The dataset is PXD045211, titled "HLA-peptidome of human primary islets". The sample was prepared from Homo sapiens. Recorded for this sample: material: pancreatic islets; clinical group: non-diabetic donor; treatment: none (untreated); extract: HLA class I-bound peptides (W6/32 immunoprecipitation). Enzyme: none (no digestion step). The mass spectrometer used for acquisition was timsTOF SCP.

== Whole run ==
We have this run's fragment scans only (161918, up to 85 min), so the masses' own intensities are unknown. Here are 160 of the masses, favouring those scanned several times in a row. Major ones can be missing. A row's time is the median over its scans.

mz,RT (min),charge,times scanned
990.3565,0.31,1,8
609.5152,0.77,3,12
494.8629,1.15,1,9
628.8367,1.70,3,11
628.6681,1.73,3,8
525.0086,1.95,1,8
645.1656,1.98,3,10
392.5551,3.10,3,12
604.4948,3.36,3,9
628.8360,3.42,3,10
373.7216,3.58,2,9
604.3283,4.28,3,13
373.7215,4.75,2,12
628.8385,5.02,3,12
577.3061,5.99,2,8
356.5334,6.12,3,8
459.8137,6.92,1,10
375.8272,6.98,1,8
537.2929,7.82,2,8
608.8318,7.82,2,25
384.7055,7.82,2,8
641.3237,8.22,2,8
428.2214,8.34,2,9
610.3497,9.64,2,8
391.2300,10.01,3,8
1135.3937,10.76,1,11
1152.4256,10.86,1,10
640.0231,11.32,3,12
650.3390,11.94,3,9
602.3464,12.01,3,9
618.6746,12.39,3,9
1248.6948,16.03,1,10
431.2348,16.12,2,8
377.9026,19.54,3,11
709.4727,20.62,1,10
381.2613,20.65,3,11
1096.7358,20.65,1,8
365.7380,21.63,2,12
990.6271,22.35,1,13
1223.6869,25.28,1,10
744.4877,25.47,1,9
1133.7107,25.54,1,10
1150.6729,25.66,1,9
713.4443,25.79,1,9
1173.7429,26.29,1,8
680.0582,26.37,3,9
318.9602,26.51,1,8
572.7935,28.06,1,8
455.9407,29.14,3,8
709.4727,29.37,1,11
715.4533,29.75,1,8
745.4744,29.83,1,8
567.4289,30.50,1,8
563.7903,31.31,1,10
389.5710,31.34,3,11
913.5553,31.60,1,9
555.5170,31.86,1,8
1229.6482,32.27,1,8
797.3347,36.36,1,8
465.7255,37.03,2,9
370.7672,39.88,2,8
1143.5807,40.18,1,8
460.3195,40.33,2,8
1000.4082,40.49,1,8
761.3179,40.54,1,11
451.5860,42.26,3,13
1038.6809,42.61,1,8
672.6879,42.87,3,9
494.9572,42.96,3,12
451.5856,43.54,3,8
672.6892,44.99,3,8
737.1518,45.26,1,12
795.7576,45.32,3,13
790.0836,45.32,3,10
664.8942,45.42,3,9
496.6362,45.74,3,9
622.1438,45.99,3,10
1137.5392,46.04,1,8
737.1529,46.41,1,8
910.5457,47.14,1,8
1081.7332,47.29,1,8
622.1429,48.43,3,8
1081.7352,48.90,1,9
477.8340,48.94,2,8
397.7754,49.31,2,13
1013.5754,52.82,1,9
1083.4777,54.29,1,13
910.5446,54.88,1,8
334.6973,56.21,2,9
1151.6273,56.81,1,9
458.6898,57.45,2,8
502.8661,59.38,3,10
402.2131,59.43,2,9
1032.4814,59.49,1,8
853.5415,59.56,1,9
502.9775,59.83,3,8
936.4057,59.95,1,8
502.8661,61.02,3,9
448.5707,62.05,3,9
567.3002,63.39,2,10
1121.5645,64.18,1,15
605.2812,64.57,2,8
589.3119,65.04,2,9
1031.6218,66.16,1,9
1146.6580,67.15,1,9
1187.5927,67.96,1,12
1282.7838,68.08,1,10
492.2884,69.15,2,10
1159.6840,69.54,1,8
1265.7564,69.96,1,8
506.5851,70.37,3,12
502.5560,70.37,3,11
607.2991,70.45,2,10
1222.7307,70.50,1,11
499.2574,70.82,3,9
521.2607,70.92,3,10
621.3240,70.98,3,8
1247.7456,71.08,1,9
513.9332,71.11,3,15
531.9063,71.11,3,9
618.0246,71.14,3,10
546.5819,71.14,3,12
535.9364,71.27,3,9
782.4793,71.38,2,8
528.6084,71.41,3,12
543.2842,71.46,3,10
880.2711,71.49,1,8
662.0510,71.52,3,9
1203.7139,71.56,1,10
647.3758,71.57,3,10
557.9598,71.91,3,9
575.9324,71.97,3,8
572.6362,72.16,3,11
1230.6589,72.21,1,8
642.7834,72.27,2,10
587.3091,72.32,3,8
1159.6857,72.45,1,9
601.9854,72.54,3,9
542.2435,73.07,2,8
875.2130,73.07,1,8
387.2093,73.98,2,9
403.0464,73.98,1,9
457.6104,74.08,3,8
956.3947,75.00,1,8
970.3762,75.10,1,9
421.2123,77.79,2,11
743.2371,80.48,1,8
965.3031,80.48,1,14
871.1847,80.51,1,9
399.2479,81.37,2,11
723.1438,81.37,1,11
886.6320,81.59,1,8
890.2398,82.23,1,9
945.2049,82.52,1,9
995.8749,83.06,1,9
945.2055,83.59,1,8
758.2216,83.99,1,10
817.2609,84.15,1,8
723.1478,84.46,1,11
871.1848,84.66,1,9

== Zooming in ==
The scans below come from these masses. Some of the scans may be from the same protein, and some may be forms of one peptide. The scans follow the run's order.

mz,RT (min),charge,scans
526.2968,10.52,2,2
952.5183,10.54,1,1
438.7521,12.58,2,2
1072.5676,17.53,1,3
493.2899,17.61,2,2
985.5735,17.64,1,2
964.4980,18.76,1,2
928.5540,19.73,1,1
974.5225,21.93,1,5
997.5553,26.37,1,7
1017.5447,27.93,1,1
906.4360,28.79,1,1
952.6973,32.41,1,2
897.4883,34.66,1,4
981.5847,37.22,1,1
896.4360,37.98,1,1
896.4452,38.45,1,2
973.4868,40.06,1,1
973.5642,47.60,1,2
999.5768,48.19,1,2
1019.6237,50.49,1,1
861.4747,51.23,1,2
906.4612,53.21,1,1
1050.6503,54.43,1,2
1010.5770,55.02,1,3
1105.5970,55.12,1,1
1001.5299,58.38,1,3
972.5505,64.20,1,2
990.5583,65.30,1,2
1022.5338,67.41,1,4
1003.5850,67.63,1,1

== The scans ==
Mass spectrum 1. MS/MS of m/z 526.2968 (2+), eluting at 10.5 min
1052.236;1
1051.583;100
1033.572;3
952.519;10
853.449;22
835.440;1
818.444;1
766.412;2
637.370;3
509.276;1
ID: VVSEKQFSK
Confidence: 0.99
Explained peaks: {"509.276": "y4", "637.370": "y5", "766.412": "y6", "853.449": "y7", "952.519": "y8", "818.444": "b7", "835.440": "y7-H2O", "1051.583": "prec"}

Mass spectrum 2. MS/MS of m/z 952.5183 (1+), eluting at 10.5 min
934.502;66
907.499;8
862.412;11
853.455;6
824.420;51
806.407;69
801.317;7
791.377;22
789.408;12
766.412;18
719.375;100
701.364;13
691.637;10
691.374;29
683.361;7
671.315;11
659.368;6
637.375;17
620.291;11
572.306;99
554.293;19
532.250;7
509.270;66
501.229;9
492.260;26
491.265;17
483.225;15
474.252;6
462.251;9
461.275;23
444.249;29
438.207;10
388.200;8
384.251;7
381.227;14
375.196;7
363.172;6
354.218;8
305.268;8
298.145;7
Compared with scan 1, this peptide measures about 99.07 Da lighter. The peaks in common include that scan's y4, y5, y6 and y7. Shifted by that mass: scan 1's b7 to 719.375 (b6 here).
ID: VSEKQFSK
Confidence: 0.99
Explained peaks: {"509.270": "y4", "637.375": "y5", "766.412": "y6", "853.455": "y7", "444.249": "b4", "572.306": "b5", "719.375": "b6", "806.407": "b7", "491.265": "y4-H2O", "492.260": "y4-NH3", "554.293": "b5-H2O", "701.364": "b6-H2O", "691.374": "a6", "934.502": "prec-H2O", "363.172": "int QFS"}

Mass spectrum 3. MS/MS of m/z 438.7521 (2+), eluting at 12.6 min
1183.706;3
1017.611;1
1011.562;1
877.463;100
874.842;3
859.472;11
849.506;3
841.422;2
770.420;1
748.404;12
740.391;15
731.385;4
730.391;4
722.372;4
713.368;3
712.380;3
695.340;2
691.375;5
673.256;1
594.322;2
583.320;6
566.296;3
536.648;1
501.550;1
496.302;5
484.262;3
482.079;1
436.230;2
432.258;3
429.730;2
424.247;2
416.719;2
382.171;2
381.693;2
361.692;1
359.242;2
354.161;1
ID: KGPSNVFK
Confidence: 0.99
Explained peaks: {"594.322": "y5", "691.375": "y6", "748.404": "y7", "484.262": "b5", "583.320": "b6", "730.391": "b7", "731.385": "y7-NH3", "566.296": "b6-NH3", "712.380": "b7-H2O", "713.368": "b7-NH3"}

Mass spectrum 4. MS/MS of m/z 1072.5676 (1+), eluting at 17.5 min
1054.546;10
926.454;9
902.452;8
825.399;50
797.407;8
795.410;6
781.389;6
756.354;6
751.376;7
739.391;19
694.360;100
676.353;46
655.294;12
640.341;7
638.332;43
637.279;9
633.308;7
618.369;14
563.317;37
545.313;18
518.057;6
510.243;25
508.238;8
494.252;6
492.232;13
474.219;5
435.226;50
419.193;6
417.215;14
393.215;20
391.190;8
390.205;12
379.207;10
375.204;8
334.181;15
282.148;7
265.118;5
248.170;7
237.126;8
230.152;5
ID: AVYTKMMTK
Confidence: 0.99
Explained peaks: {"248.170": "y2", "379.207": "y3", "510.243": "y4", "638.332": "y5", "739.391": "y6", "902.452": "y7", "334.181": "b3", "435.226": "b4", "563.317": "b5", "694.360": "b6", "825.399": "b7", "926.454": "b8", "230.152": "y2-H2O", "492.232": "y4-H2O", "417.215": "b4-H2O", "545.313": "b5-H2O", "676.353": "b6-H2O", "797.407": "a7", "1054.546": "prec-H2O", "237.126": "int YT-CO", "265.118": "int YT", "375.204": "int YTK-H2O", "391.190": "int KMM", "393.215": "int YTK"}

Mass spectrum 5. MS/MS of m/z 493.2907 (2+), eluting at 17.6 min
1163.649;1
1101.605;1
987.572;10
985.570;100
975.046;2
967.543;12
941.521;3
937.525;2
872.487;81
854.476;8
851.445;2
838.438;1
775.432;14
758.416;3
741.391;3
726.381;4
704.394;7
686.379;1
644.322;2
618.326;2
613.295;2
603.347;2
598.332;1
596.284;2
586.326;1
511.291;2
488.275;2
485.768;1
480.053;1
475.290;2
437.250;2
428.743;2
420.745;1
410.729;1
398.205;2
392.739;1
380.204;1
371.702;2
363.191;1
ID: IPATQSQKI
Confidence: 0.99
Explained peaks: {"475.290": "y4", "603.347": "y5", "704.394": "y6", "775.432": "y7", "872.487": "y8", "511.291": "b5", "726.381": "b7", "854.476": "b8", "586.326": "y5-NH3", "686.379": "y6-H2O", "758.416": "y7-NH3", "985.570": "prec", "398.205": "int PATQ", "613.295": "int PATQSQ"}

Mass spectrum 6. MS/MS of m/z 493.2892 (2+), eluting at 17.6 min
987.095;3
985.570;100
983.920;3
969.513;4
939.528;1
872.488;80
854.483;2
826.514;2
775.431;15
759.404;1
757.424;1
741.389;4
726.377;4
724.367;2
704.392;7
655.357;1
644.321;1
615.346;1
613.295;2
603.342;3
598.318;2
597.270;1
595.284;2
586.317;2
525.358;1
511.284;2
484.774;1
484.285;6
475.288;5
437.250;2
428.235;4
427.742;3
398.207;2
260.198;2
Same precursor as scan 5 and at about the same time. Recurring here: that scan's b5, b7, b8, y4, y5, y6, y7 and y8.
ID: IPATQSQKI
Confidence: 0.99
Explained peaks: {"260.198": "y2", "475.288": "y4", "603.342": "y5", "704.392": "y6", "775.431": "y7", "872.488": "y8", "511.284": "b5", "598.318": "b6", "726.377": "b7", "854.483": "b8", "427.742": "b8^2", "586.317": "y5-NH3", "757.424": "y7-H2O", "428.235": "y8-NH3^2", "484.285": "prec-H2O^2", "484.774": "prec-NH3^2", "985.570": "prec", "398.207": "int PATQ", "613.295": "int PATQSQ"}

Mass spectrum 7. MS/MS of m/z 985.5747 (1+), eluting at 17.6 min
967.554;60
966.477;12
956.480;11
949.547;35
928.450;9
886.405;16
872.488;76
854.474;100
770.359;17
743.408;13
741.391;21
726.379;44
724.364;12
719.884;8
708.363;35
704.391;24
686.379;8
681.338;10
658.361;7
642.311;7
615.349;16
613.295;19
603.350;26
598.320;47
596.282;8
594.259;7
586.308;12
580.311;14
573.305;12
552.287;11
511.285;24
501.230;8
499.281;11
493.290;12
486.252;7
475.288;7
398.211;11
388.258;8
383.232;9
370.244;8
Same neutral mass as scan 5, in a different charge state and at about the same time. Shared peaks include scan 5's b5, b7, b8, y4, y5, y6 and y8.
ID: IPATQSQKI
Confidence: 0.99
Explained peaks: {"388.258": "y3", "475.288": "y4", "603.350": "y5", "704.391": "y6", "872.488": "y8", "383.232": "b4", "511.285": "b5", "598.320": "b6", "726.379": "b7", "854.474": "b8", "370.244": "y3-H2O", "586.308": "y5-NH3", "686.379": "y6-H2O", "493.290": "b5-H2O", "580.311": "b6-H2O", "708.363": "b7-H2O", "967.554": "prec-H2O", "613.295": "int PATQSQ"}

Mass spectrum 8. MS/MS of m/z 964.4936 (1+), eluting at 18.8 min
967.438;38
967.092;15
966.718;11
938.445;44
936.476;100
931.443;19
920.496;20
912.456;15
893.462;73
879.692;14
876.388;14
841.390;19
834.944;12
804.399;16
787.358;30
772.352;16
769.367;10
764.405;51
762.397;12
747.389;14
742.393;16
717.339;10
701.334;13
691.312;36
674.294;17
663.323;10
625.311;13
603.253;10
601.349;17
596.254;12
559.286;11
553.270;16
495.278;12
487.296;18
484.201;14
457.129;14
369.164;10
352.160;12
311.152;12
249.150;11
ID: AEYNGRLAA
Confidence: 0.99
Explained peaks: {"487.296": "y5", "601.349": "y6", "764.405": "y7", "893.462": "y8", "691.312": "b6", "804.399": "b7", "747.389": "y7-NH3", "674.294": "b6-NH3", "787.358": "b7-NH3", "663.323": "a6"}

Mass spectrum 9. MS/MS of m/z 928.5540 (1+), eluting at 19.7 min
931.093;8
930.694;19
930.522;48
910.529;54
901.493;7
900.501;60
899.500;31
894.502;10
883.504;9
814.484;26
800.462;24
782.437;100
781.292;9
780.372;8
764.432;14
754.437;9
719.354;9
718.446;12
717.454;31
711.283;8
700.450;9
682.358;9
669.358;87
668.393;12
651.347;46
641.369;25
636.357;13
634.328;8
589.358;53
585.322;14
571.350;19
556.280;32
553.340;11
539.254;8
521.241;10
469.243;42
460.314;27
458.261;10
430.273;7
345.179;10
ID: NPKESILK
Confidence: 0.99
Explained peaks: {"460.314": "y4", "589.358": "y5", "717.454": "y6", "469.243": "b4", "556.280": "b5", "669.358": "b6", "782.437": "b7", "571.350": "y5-H2O", "539.254": "b5-NH3", "651.347": "b6-H2O", "764.432": "b7-H2O", "641.369": "a6", "910.529": "prec-H2O", "345.179": "int KES", "458.261": "int KESI", "668.393": "int PKESIL", "718.446": "y6 isotope"}

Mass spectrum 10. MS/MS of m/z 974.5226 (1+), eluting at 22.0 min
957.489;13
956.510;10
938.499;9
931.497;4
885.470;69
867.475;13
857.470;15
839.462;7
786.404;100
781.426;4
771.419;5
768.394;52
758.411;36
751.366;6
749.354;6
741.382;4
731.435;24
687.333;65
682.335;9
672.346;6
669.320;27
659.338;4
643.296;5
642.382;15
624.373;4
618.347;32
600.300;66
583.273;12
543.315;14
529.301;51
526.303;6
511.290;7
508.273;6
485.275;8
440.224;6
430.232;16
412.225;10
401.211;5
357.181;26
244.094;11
ID: NEIKDSVVA
Confidence: 0.99
Explained peaks: {"618.347": "y6", "731.435": "y7", "244.094": "b2", "357.181": "b3", "485.275": "b4", "600.300": "b5", "687.333": "b6", "786.404": "b7", "885.470": "b8", "583.273": "b5-NH3", "669.320": "b6-H2O", "768.394": "b7-H2O", "659.338": "a6", "758.411": "a7", "857.470": "a8", "956.510": "prec-H2O", "957.489": "prec-NH3", "401.211": "int DSVV", "430.232": "int KDSV"}

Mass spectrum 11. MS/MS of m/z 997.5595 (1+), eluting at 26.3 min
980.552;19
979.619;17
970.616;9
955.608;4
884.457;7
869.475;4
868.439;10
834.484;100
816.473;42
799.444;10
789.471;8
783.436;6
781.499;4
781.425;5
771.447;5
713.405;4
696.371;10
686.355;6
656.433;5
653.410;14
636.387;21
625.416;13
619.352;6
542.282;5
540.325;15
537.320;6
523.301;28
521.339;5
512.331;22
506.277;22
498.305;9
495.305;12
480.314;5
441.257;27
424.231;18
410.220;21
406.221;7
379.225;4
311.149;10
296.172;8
ID: INGRVLYY
Confidence: 0.99
Explained peaks: {"713.405": "y5", "884.457": "y7", "441.257": "b4", "540.325": "b5", "653.410": "b6", "816.473": "b7", "696.371": "y5-NH3", "424.231": "b4-NH3", "523.301": "b5-NH3", "636.387": "b6-NH3", "799.444": "b7-NH3", "512.331": "a5", "625.416": "a6"}

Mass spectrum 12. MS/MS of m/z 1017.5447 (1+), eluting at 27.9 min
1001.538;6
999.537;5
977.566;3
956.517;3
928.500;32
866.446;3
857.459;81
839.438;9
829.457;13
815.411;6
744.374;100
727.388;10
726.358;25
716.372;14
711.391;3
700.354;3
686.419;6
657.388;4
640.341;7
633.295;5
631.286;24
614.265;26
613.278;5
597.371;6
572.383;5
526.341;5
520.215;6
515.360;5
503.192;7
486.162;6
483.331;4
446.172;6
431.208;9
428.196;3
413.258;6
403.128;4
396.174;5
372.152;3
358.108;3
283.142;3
ID: AEMNGKLIAA
Confidence: 0.99
Explained peaks: {"515.360": "y5", "572.383": "y6", "686.419": "y7", "446.172": "b4", "503.192": "b5", "631.286": "b6", "744.374": "b7", "857.459": "b8", "928.500": "b9", "486.162": "b5-NH3", "613.278": "b6-H2O", "614.265": "b6-NH3", "726.358": "b7-H2O", "839.438": "b8-H2O", "716.372": "a7", "829.457": "a8", "999.537": "prec-H2O", "413.258": "int NGKL", "431.208": "int MNGK"}

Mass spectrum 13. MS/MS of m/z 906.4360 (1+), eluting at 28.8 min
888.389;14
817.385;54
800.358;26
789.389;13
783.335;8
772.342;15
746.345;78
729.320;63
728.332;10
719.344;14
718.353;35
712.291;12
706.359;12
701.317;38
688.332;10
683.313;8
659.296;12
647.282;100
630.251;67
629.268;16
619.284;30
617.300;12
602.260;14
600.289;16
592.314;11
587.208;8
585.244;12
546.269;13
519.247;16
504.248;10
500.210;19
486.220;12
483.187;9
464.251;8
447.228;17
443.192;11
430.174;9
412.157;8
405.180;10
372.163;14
ID: AENQGFVAA
Confidence: 0.99
Explained peaks: {"464.251": "y5", "592.314": "y6", "706.359": "y7", "443.192": "b4", "500.210": "b5", "647.282": "b6", "746.345": "b7", "817.385": "b8", "483.187": "b5-NH3", "629.268": "b6-H2O", "630.251": "b6-NH3", "728.332": "b7-H2O", "729.320": "b7-NH3", "800.358": "b8-NH3", "619.284": "a6", "718.353": "a7", "789.389": "a8", "719.344": "a7 isotope"}

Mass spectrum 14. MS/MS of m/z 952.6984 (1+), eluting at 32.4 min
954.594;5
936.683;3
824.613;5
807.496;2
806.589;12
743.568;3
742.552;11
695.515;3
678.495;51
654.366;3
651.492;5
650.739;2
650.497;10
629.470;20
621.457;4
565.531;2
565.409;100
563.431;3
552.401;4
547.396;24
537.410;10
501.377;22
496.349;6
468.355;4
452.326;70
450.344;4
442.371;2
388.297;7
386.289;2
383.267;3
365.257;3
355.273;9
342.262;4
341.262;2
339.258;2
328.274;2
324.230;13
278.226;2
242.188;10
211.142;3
ID: PLLKIIKK
Confidence: 0.99
Explained peaks: {"388.297": "y3", "501.377": "y4", "629.470": "y5", "742.552": "y6", "211.142": "b2", "324.230": "b3", "452.326": "b4", "565.409": "b5", "678.495": "b6", "806.589": "b7", "547.396": "b5-H2O", "537.410": "a5", "650.497": "a6", "242.188": "int LK", "355.273": "int LLK", "468.355": "int LLKI", "651.492": "a6 isotope", "743.568": "y6 isotope"}

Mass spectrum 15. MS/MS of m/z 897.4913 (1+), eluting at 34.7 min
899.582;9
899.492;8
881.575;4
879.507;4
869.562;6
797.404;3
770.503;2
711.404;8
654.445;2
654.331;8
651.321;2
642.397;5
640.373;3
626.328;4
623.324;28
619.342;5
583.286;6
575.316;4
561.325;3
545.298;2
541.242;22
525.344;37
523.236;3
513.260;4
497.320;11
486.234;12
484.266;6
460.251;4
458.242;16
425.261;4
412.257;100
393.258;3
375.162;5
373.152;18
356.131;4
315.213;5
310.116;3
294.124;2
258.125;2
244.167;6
ID: WADIPAPK
Confidence: 0.99
Explained peaks: {"244.167": "y2", "315.213": "y3", "412.257": "y4", "525.344": "y5", "640.373": "y6", "711.404": "y7", "258.125": "b2", "373.152": "b3", "486.234": "b4", "583.286": "b5", "654.331": "b6", "458.242": "a4", "626.328": "a6"}

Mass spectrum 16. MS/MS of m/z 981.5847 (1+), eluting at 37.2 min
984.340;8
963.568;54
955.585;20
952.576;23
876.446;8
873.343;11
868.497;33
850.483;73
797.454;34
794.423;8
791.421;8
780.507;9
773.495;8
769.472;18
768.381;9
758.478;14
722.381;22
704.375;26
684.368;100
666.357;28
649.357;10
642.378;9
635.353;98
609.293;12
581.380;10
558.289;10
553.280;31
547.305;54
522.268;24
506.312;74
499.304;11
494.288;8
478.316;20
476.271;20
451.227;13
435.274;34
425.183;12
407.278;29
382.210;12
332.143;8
ID: IAIHAESKL
Confidence: 0.99
Explained peaks: {"476.271": "y4", "547.305": "y5", "684.368": "y6", "797.454": "y7", "868.497": "y8", "435.274": "b4", "506.312": "b5", "635.353": "b6", "722.381": "b7", "850.483": "b8", "666.357": "y6-H2O", "704.375": "b7-H2O", "407.278": "a4", "478.316": "a5", "963.568": "prec-H2O", "425.183": "int HAES", "451.227": "int IHAE"}

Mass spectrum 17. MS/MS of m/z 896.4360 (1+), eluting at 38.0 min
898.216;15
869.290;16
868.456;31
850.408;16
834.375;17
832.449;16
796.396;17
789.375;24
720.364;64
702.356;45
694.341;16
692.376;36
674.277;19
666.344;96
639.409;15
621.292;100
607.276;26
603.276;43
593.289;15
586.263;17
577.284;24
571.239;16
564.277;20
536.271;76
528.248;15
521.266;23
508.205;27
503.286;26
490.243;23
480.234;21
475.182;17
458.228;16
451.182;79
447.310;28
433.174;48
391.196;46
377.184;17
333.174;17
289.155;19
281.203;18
ID: TEYGIGVSA
Confidence: 0.99
Explained peaks: {"333.174": "y4", "503.286": "y6", "666.344": "y7", "451.182": "b4", "564.277": "b5", "621.292": "b6", "720.364": "b7", "433.174": "b4-H2O", "603.276": "b6-H2O", "702.356": "b7-H2O", "789.375": "b8-H2O", "536.271": "a5", "593.289": "a6", "692.376": "a7", "391.196": "int YGIG"}

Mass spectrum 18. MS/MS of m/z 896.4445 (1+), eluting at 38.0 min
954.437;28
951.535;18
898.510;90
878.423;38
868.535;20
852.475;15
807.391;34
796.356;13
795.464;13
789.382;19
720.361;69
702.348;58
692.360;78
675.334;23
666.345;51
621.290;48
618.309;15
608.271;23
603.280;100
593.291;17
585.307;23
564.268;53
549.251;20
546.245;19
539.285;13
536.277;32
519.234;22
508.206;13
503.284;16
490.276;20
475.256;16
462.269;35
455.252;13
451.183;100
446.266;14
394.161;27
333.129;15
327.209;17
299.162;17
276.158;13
Same precursor as scan 17 and at about the same time. The peaks in common include that scan's b4, b5, b6, b7, y6 and y7.
ID: TEYGIGVSA
Confidence: 0.99
Explained peaks: {"276.158": "y3", "446.266": "y5", "503.284": "y6", "666.345": "y7", "394.161": "b3", "451.183": "b4", "564.268": "b5", "621.290": "b6", "720.361": "b7", "807.391": "b8", "603.280": "b6-H2O", "702.348": "b7-H2O", "789.382": "b8-H2O", "536.277": "a5", "593.291": "a6", "692.360": "a7", "878.423": "prec-H2O", "327.209": "int GIGV"}

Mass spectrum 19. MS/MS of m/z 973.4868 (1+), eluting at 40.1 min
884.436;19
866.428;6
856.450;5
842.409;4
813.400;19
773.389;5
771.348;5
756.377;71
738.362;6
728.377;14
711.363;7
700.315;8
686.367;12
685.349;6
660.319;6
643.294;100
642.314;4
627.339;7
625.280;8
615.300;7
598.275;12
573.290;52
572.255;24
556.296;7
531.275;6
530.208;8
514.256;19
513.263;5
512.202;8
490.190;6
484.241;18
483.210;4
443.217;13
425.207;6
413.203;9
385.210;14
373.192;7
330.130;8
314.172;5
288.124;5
ID: AEIEEALQA
Confidence: 0.90
Next best: EALEAELQA, probability 0.05
The evidence is split between these peptides.
Explained peaks, taking the likeliest candidate: {"531.275": "y5", "660.319": "y6", "314.172": "b3", "443.217": "b4", "572.255": "b5", "643.294": "b6", "756.377": "b7", "884.436": "b8", "385.210": "y4-NH3", "513.263": "y5-H2O", "514.256": "y5-NH3", "642.314": "y6-H2O", "425.207": "b4-H2O", "625.280": "b6-H2O", "738.362": "b7-H2O", "866.428": "b8-H2O", "615.300": "a6", "728.377": "a7", "856.450": "a8", "330.130": "int EEA"}

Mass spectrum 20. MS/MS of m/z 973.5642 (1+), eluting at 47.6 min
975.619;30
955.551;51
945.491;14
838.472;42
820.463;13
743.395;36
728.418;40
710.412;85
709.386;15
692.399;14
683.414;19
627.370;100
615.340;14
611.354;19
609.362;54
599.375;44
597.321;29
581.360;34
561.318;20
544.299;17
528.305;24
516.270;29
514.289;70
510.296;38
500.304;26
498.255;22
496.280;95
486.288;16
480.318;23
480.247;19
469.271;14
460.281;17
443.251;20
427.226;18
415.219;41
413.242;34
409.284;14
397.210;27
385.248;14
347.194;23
ID: VLAETLTQV
Confidence: 0.80
Next best: EVLATITLN, probability 0.10
The evidence is split between these peptides.
Explained peaks, taking the likeliest candidate: {"347.194": "y3", "460.281": "y4", "561.318": "y5", "413.242": "b4", "514.289": "b5", "627.370": "b6", "728.418": "b7", "443.251": "y4-NH3", "544.299": "y5-NH3", "743.395": "y7-H2O", "496.280": "b5-H2O", "609.362": "b6-H2O", "710.412": "b7-H2O", "838.472": "b8-H2O", "385.248": "a4", "486.288": "a5", "599.375": "a6", "955.551": "prec-H2O", "415.219": "int LAET"}

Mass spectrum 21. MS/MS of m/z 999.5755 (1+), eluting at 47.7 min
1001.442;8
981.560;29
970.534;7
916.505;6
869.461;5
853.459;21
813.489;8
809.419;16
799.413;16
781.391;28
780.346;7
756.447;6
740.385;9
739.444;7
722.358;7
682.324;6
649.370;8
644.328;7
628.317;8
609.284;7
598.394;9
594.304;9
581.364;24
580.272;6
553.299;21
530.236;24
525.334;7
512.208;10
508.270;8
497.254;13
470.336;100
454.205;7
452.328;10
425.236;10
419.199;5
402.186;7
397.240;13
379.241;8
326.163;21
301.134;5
ID: WGGTQPLLK
Confidence: 0.99
Explained peaks: {"470.336": "y4", "598.394": "y5", "756.447": "y7", "813.489": "y8", "301.134": "b3", "402.186": "b4", "530.236": "b5", "740.385": "b7", "853.459": "b8", "452.328": "y4-H2O", "581.364": "y5-NH3", "739.444": "y7-NH3", "609.284": "b6-H2O", "722.358": "b7-H2O", "981.560": "prec-H2O"}

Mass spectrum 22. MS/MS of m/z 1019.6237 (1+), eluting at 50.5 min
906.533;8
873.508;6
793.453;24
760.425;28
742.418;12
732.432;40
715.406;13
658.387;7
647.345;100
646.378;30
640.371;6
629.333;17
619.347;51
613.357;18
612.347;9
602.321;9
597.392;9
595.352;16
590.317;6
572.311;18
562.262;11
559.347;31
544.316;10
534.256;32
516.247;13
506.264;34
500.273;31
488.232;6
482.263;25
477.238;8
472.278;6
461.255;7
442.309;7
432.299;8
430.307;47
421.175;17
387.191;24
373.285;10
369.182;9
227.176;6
ID: ILFSEGLIK
Confidence: 0.98
Explained peaks: {"373.285": "y3", "430.307": "y4", "559.347": "y5", "646.378": "y6", "793.453": "y7", "906.533": "y8", "227.176": "b2", "590.317": "b5", "647.345": "b6", "760.425": "b7", "873.508": "b8", "572.311": "b5-H2O", "629.333": "b6-H2O", "742.418": "b7-H2O", "619.347": "a6", "732.432": "a7", "387.191": "int SEGL", "421.175": "int FSEG", "477.238": "int LFSE"}

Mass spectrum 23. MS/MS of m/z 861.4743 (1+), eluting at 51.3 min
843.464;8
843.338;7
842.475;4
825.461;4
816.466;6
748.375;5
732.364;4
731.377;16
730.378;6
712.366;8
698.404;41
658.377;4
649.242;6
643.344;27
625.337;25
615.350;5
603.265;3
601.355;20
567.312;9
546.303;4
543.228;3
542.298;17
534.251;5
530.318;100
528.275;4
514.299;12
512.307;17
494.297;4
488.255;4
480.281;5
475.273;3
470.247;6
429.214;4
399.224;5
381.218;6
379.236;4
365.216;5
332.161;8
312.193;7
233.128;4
ID: YPAPLTSI
Confidence: 0.99
Explained peaks: {"530.318": "y5", "601.355": "y6", "698.404": "y7", "332.161": "b3", "429.214": "b4", "542.298": "b5", "643.344": "b6", "730.378": "b7", "512.307": "y5-H2O", "625.337": "b6-H2O", "712.366": "b7-H2O", "233.128": "a2", "514.299": "a5", "615.350": "a6", "843.464": "prec-H2O", "312.193": "int PLT", "379.236": "int PAPL", "399.224": "int PLTS", "480.281": "int PAPLT", "567.312": "int PAPLTS"}

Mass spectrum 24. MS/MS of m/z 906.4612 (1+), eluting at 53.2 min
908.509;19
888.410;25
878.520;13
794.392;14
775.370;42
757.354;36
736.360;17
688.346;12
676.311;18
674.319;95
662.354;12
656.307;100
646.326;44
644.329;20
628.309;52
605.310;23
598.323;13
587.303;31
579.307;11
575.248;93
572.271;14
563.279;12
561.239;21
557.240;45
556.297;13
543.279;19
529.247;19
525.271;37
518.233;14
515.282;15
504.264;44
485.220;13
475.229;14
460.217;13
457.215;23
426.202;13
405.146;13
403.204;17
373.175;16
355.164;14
ID: GLMTGDVTI
Confidence: 0.99
Explained peaks: {"504.264": "y5", "605.310": "y6", "736.360": "y7", "403.204": "b4", "460.217": "b5", "575.248": "b6", "674.319": "b7", "775.370": "b8", "587.303": "y6-H2O", "557.240": "b6-H2O", "656.307": "b7-H2O", "757.354": "b8-H2O", "646.326": "a7", "373.175": "int TGDV", "405.146": "int MTGD"}

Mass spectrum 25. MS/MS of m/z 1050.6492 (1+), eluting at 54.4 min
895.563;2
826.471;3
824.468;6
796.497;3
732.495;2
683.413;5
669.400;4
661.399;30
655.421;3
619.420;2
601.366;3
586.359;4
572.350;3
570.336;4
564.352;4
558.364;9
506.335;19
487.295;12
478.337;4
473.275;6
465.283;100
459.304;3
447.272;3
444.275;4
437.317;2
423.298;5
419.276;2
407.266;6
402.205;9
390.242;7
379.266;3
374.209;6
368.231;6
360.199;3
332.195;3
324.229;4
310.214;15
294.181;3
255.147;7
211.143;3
ID: LLYPVPLVH
Confidence: 0.99
Explained peaks: {"255.147": "y2", "368.231": "y3", "465.283": "y4", "564.352": "y5", "661.399": "y6", "824.468": "y7", "390.242": "b3", "487.295": "b4", "586.359": "b5", "683.413": "b6", "796.497": "b7", "895.563": "b8", "447.272": "y4-H2O", "459.304": "a4", "558.364": "a5", "655.421": "a6", "211.143": "int PL", "294.181": "int PVP", "310.214": "int VPL", "374.209": "int LYP", "407.266": "int PVPL", "473.275": "int LYPV", "506.335": "int PVPLV"}

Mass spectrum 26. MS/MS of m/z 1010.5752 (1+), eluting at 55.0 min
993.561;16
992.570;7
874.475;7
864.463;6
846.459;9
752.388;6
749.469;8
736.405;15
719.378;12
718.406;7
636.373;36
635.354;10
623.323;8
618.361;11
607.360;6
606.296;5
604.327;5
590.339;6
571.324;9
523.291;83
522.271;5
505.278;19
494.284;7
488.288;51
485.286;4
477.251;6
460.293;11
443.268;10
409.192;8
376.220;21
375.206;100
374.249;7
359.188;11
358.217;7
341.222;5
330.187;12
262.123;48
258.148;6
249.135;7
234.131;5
ID: FNIIFTQK
Confidence: 0.99
Explained peaks: {"376.220": "y3", "523.291": "y4", "636.373": "y5", "749.469": "y6", "262.123": "b2", "375.206": "b3", "488.288": "b4", "635.354": "b5", "736.405": "b6", "864.463": "b7", "505.278": "y4-H2O", "618.361": "y5-H2O", "718.406": "b6-H2O", "719.378": "b6-NH3", "846.459": "b7-H2O", "460.293": "a4", "607.360": "a5", "992.570": "prec-H2O", "341.222": "int NII", "374.249": "int IIF"}

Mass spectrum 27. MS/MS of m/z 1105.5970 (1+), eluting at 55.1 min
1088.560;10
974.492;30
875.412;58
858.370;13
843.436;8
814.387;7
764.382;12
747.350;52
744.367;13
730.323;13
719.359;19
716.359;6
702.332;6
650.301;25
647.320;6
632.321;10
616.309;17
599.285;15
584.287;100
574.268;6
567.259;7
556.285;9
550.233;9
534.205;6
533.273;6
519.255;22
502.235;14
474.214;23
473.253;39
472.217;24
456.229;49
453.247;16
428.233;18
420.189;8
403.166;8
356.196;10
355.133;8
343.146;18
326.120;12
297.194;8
ID: MPNIQYQVI
Confidence: 0.90
Explained peaks: {"343.146": "b3", "456.229": "b4", "584.287": "b5", "747.350": "b6", "875.412": "b7", "974.492": "b8", "567.259": "b5-NH3", "730.323": "b6-NH3", "858.370": "b7-NH3", "428.233": "a4", "556.285": "a5", "719.359": "a6", "1088.560": "prec-NH3", "356.196": "int NIQ", "420.189": "int QYQ", "453.247": "int PNIQ", "519.255": "int NIQY", "533.273": "int IQYQ", "616.309": "int PNIQY", "744.367": "int PNIQYQ"}

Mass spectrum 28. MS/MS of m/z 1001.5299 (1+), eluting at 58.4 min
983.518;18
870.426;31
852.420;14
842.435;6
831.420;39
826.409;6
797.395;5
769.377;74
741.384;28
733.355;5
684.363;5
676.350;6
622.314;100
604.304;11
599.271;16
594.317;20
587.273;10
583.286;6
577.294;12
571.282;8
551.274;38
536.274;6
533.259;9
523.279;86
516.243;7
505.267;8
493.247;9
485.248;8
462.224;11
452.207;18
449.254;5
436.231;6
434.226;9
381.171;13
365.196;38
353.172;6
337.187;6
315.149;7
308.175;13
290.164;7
ID: GLHGWAFTL
Confidence: 0.99
Explained peaks: {"831.420": "y7", "308.175": "b3", "365.196": "b4", "551.274": "b5", "622.314": "b6", "769.377": "b7", "870.426": "b8", "676.350": "y6-H2O", "533.259": "b5-H2O", "604.304": "b6-H2O", "852.420": "b8-H2O", "523.279": "a5", "594.317": "a6", "741.384": "a7", "842.435": "a8", "983.518": "prec-H2O", "315.149": "int GWA", "381.171": "int HGW", "452.207": "int HGWA", "462.224": "int GWAF"}

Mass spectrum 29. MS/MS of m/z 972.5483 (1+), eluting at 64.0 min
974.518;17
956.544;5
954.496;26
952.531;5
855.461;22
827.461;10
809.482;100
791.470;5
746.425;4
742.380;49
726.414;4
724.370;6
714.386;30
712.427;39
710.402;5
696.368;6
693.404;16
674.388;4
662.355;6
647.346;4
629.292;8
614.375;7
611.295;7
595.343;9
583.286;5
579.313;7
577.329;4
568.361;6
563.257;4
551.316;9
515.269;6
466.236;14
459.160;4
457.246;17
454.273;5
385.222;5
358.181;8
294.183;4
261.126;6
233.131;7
ID: YPPVGDLLV
Confidence: 0.99
Explained peaks: {"712.427": "y7", "809.482": "y8", "261.126": "b2", "358.181": "b3", "457.246": "b4", "629.292": "b6", "742.380": "b7", "855.461": "b8", "791.470": "y8-H2O", "611.295": "b6-H2O", "724.370": "b7-H2O", "233.131": "a2", "714.386": "a7", "827.461": "a8", "294.183": "int PPV", "466.236": "int PPVGD", "579.313": "int PPVGDL", "595.343": "int PVGDLL"}

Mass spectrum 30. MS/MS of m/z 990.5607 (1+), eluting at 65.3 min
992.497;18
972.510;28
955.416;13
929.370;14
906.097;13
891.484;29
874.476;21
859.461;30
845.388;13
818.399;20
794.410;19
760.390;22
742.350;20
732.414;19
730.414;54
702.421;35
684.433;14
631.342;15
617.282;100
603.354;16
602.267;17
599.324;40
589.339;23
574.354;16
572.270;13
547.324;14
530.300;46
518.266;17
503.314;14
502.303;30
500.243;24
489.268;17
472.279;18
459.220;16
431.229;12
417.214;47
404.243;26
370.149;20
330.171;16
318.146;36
ID: VPYGLSLEI
Confidence: 0.98
Explained peaks: {"574.354": "y5", "891.484": "y8", "417.214": "b4", "530.300": "b5", "730.414": "b7", "859.461": "b8", "599.324": "b6-H2O", "502.303": "a5", "702.421": "a7", "318.146": "int PYG", "330.171": "int SLE", "431.229": "int PYGL", "518.266": "int PYGLS", "631.342": "int PYGLSL", "503.314": "a5 isotope"}

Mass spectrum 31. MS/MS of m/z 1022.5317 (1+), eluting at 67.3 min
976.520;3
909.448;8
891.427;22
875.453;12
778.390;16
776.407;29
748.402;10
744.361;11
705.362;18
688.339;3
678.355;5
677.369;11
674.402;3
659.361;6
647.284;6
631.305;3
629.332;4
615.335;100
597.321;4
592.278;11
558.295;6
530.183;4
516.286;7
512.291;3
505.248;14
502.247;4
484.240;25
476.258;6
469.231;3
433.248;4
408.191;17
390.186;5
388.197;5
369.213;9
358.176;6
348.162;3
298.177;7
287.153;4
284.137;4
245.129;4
ID: FPYPSLADI
Confidence: 0.99
Explained peaks: {"615.335": "y6", "875.453": "y8", "245.129": "b2", "408.191": "b3", "505.248": "b4", "592.278": "b5", "705.362": "b6", "776.407": "b7", "891.427": "b8", "597.321": "y6-H2O", "677.369": "a6", "748.402": "a7", "298.177": "int PSL", "348.162": "int YPS", "358.176": "int PYP", "369.213": "int PSLA", "484.240": "int PSLAD", "558.295": "int PYPSL", "629.332": "int PYPSLA"}

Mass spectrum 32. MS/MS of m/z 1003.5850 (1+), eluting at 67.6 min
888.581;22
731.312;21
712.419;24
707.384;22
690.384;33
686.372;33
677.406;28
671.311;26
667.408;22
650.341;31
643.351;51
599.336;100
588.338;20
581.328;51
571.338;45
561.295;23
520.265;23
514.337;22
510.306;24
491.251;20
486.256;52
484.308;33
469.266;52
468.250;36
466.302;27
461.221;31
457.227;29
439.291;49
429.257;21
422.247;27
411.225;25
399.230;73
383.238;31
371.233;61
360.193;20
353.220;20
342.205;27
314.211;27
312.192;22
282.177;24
ID: SLIGLDLSSV
Confidence: 0.99
Explained peaks: {"520.265": "y5", "690.384": "y7", "314.211": "b3", "371.233": "b4", "484.308": "b5", "599.336": "b6", "712.419": "b7", "466.302": "b5-H2O", "581.328": "b6-H2O", "342.205": "int LDL", "399.230": "int IGLD"}

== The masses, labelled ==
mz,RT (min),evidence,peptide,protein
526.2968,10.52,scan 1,VVSEKQFSK,RPL22L1
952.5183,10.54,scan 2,VSEKQFSK,RPL22L1
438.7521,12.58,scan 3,KGPSNVFK,MTREX
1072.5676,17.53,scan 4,AVYTKMMTK,G6PD
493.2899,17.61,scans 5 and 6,IPATQSQKI,LAMB3
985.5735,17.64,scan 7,IPATQSQKI,LAMB3
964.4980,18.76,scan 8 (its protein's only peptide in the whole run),AEYNGRLAA,RPRD1B (rests on one peptide)
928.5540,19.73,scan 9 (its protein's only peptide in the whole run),NPKESILK,RB1 (rests on one peptide)
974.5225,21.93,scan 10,NEIKDSVVA,EEF2
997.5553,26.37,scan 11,INGRVLYY,LAMB3
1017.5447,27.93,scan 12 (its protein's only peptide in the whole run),AEMNGKLIAA,IVNS1ABP (rests on one peptide)
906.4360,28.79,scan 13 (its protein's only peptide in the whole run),AENQGFVAA,AP5B1 (rests on one peptide)
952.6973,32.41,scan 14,PLLKIIKK,RANBP2 (or a close relative)
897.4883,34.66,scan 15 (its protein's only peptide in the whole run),WADIPAPK,ALDH7A1 (rests on one peptide)
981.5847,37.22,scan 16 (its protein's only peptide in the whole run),IAIHAESKL,AMY2A (or a close relative) (rests on one peptide)
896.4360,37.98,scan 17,TEYGIGVSA,TNC
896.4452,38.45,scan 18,TEYGIGVSA,TNC
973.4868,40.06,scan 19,AEIEEALQA,MOAP1
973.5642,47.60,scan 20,VLAETLTQV (uncertain),-
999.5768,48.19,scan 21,WGGTQPLLK,TMEM234
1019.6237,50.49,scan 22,ILFSEGLIK,MTREX
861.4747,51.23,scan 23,YPAPLTSI,ZFYVE16
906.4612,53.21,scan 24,GLMTGDVTI,MTREX
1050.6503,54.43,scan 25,LLYPVPLVH,KIF1A
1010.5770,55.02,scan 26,FNIIFTQK,KIF1A
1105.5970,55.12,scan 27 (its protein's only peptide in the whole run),MPNIQYQVI,SP1 (rests on one peptide)
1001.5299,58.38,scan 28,GLHGWAFTL,EEF2
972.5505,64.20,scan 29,YPPVGDLLV,LAMB3
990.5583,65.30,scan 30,VPYGLSLEI,DOCK4
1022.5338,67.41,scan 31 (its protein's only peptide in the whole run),FPYPSLADI,HOMEZ (rests on one peptide)
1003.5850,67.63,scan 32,SLIGLDLSSV,ZFYVE16

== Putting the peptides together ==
- Scans 1 and 2: 2 peptides of Ribosomal protein eL22-like (RPL22L1, Q6P5R6). These scans cover residues 66-74 of its 122 residues.
- Scans 3, 22 and 24: 3 peptides of Exosome RNA helicase MTR4 (MTREX, P42285). These scans cover residues 210-218, 369-376 and 469-477 of its 1042 residues.
- Scans 5, 6, 7, 11 and 29: 3 peptides of Laminin subunit beta-3 (LAMB3, Q13751). These scans cover residues 27-35, 200-208 and 1161-1168 of its 1172 residues.
- Scans 10 and 28: 2 peptides of Elongation factor 2 (EEF2, P13639). These scans cover residues 217-225 and 673-681 of its 858 residues.
- Scans 23 and 32: 2 peptides of Zinc finger FYVE domain-containing protein 16 (ZFYVE16, Q7Z3T8). These scans cover residues 160-169 and 1204-1211 of its 1539 residues.
- Scans 25 and 26: 2 peptides of Kinesin-like protein KIF1A (KIF1A, Q12756). These scans cover residues 221-228 and 860-868 of its 1690 residues.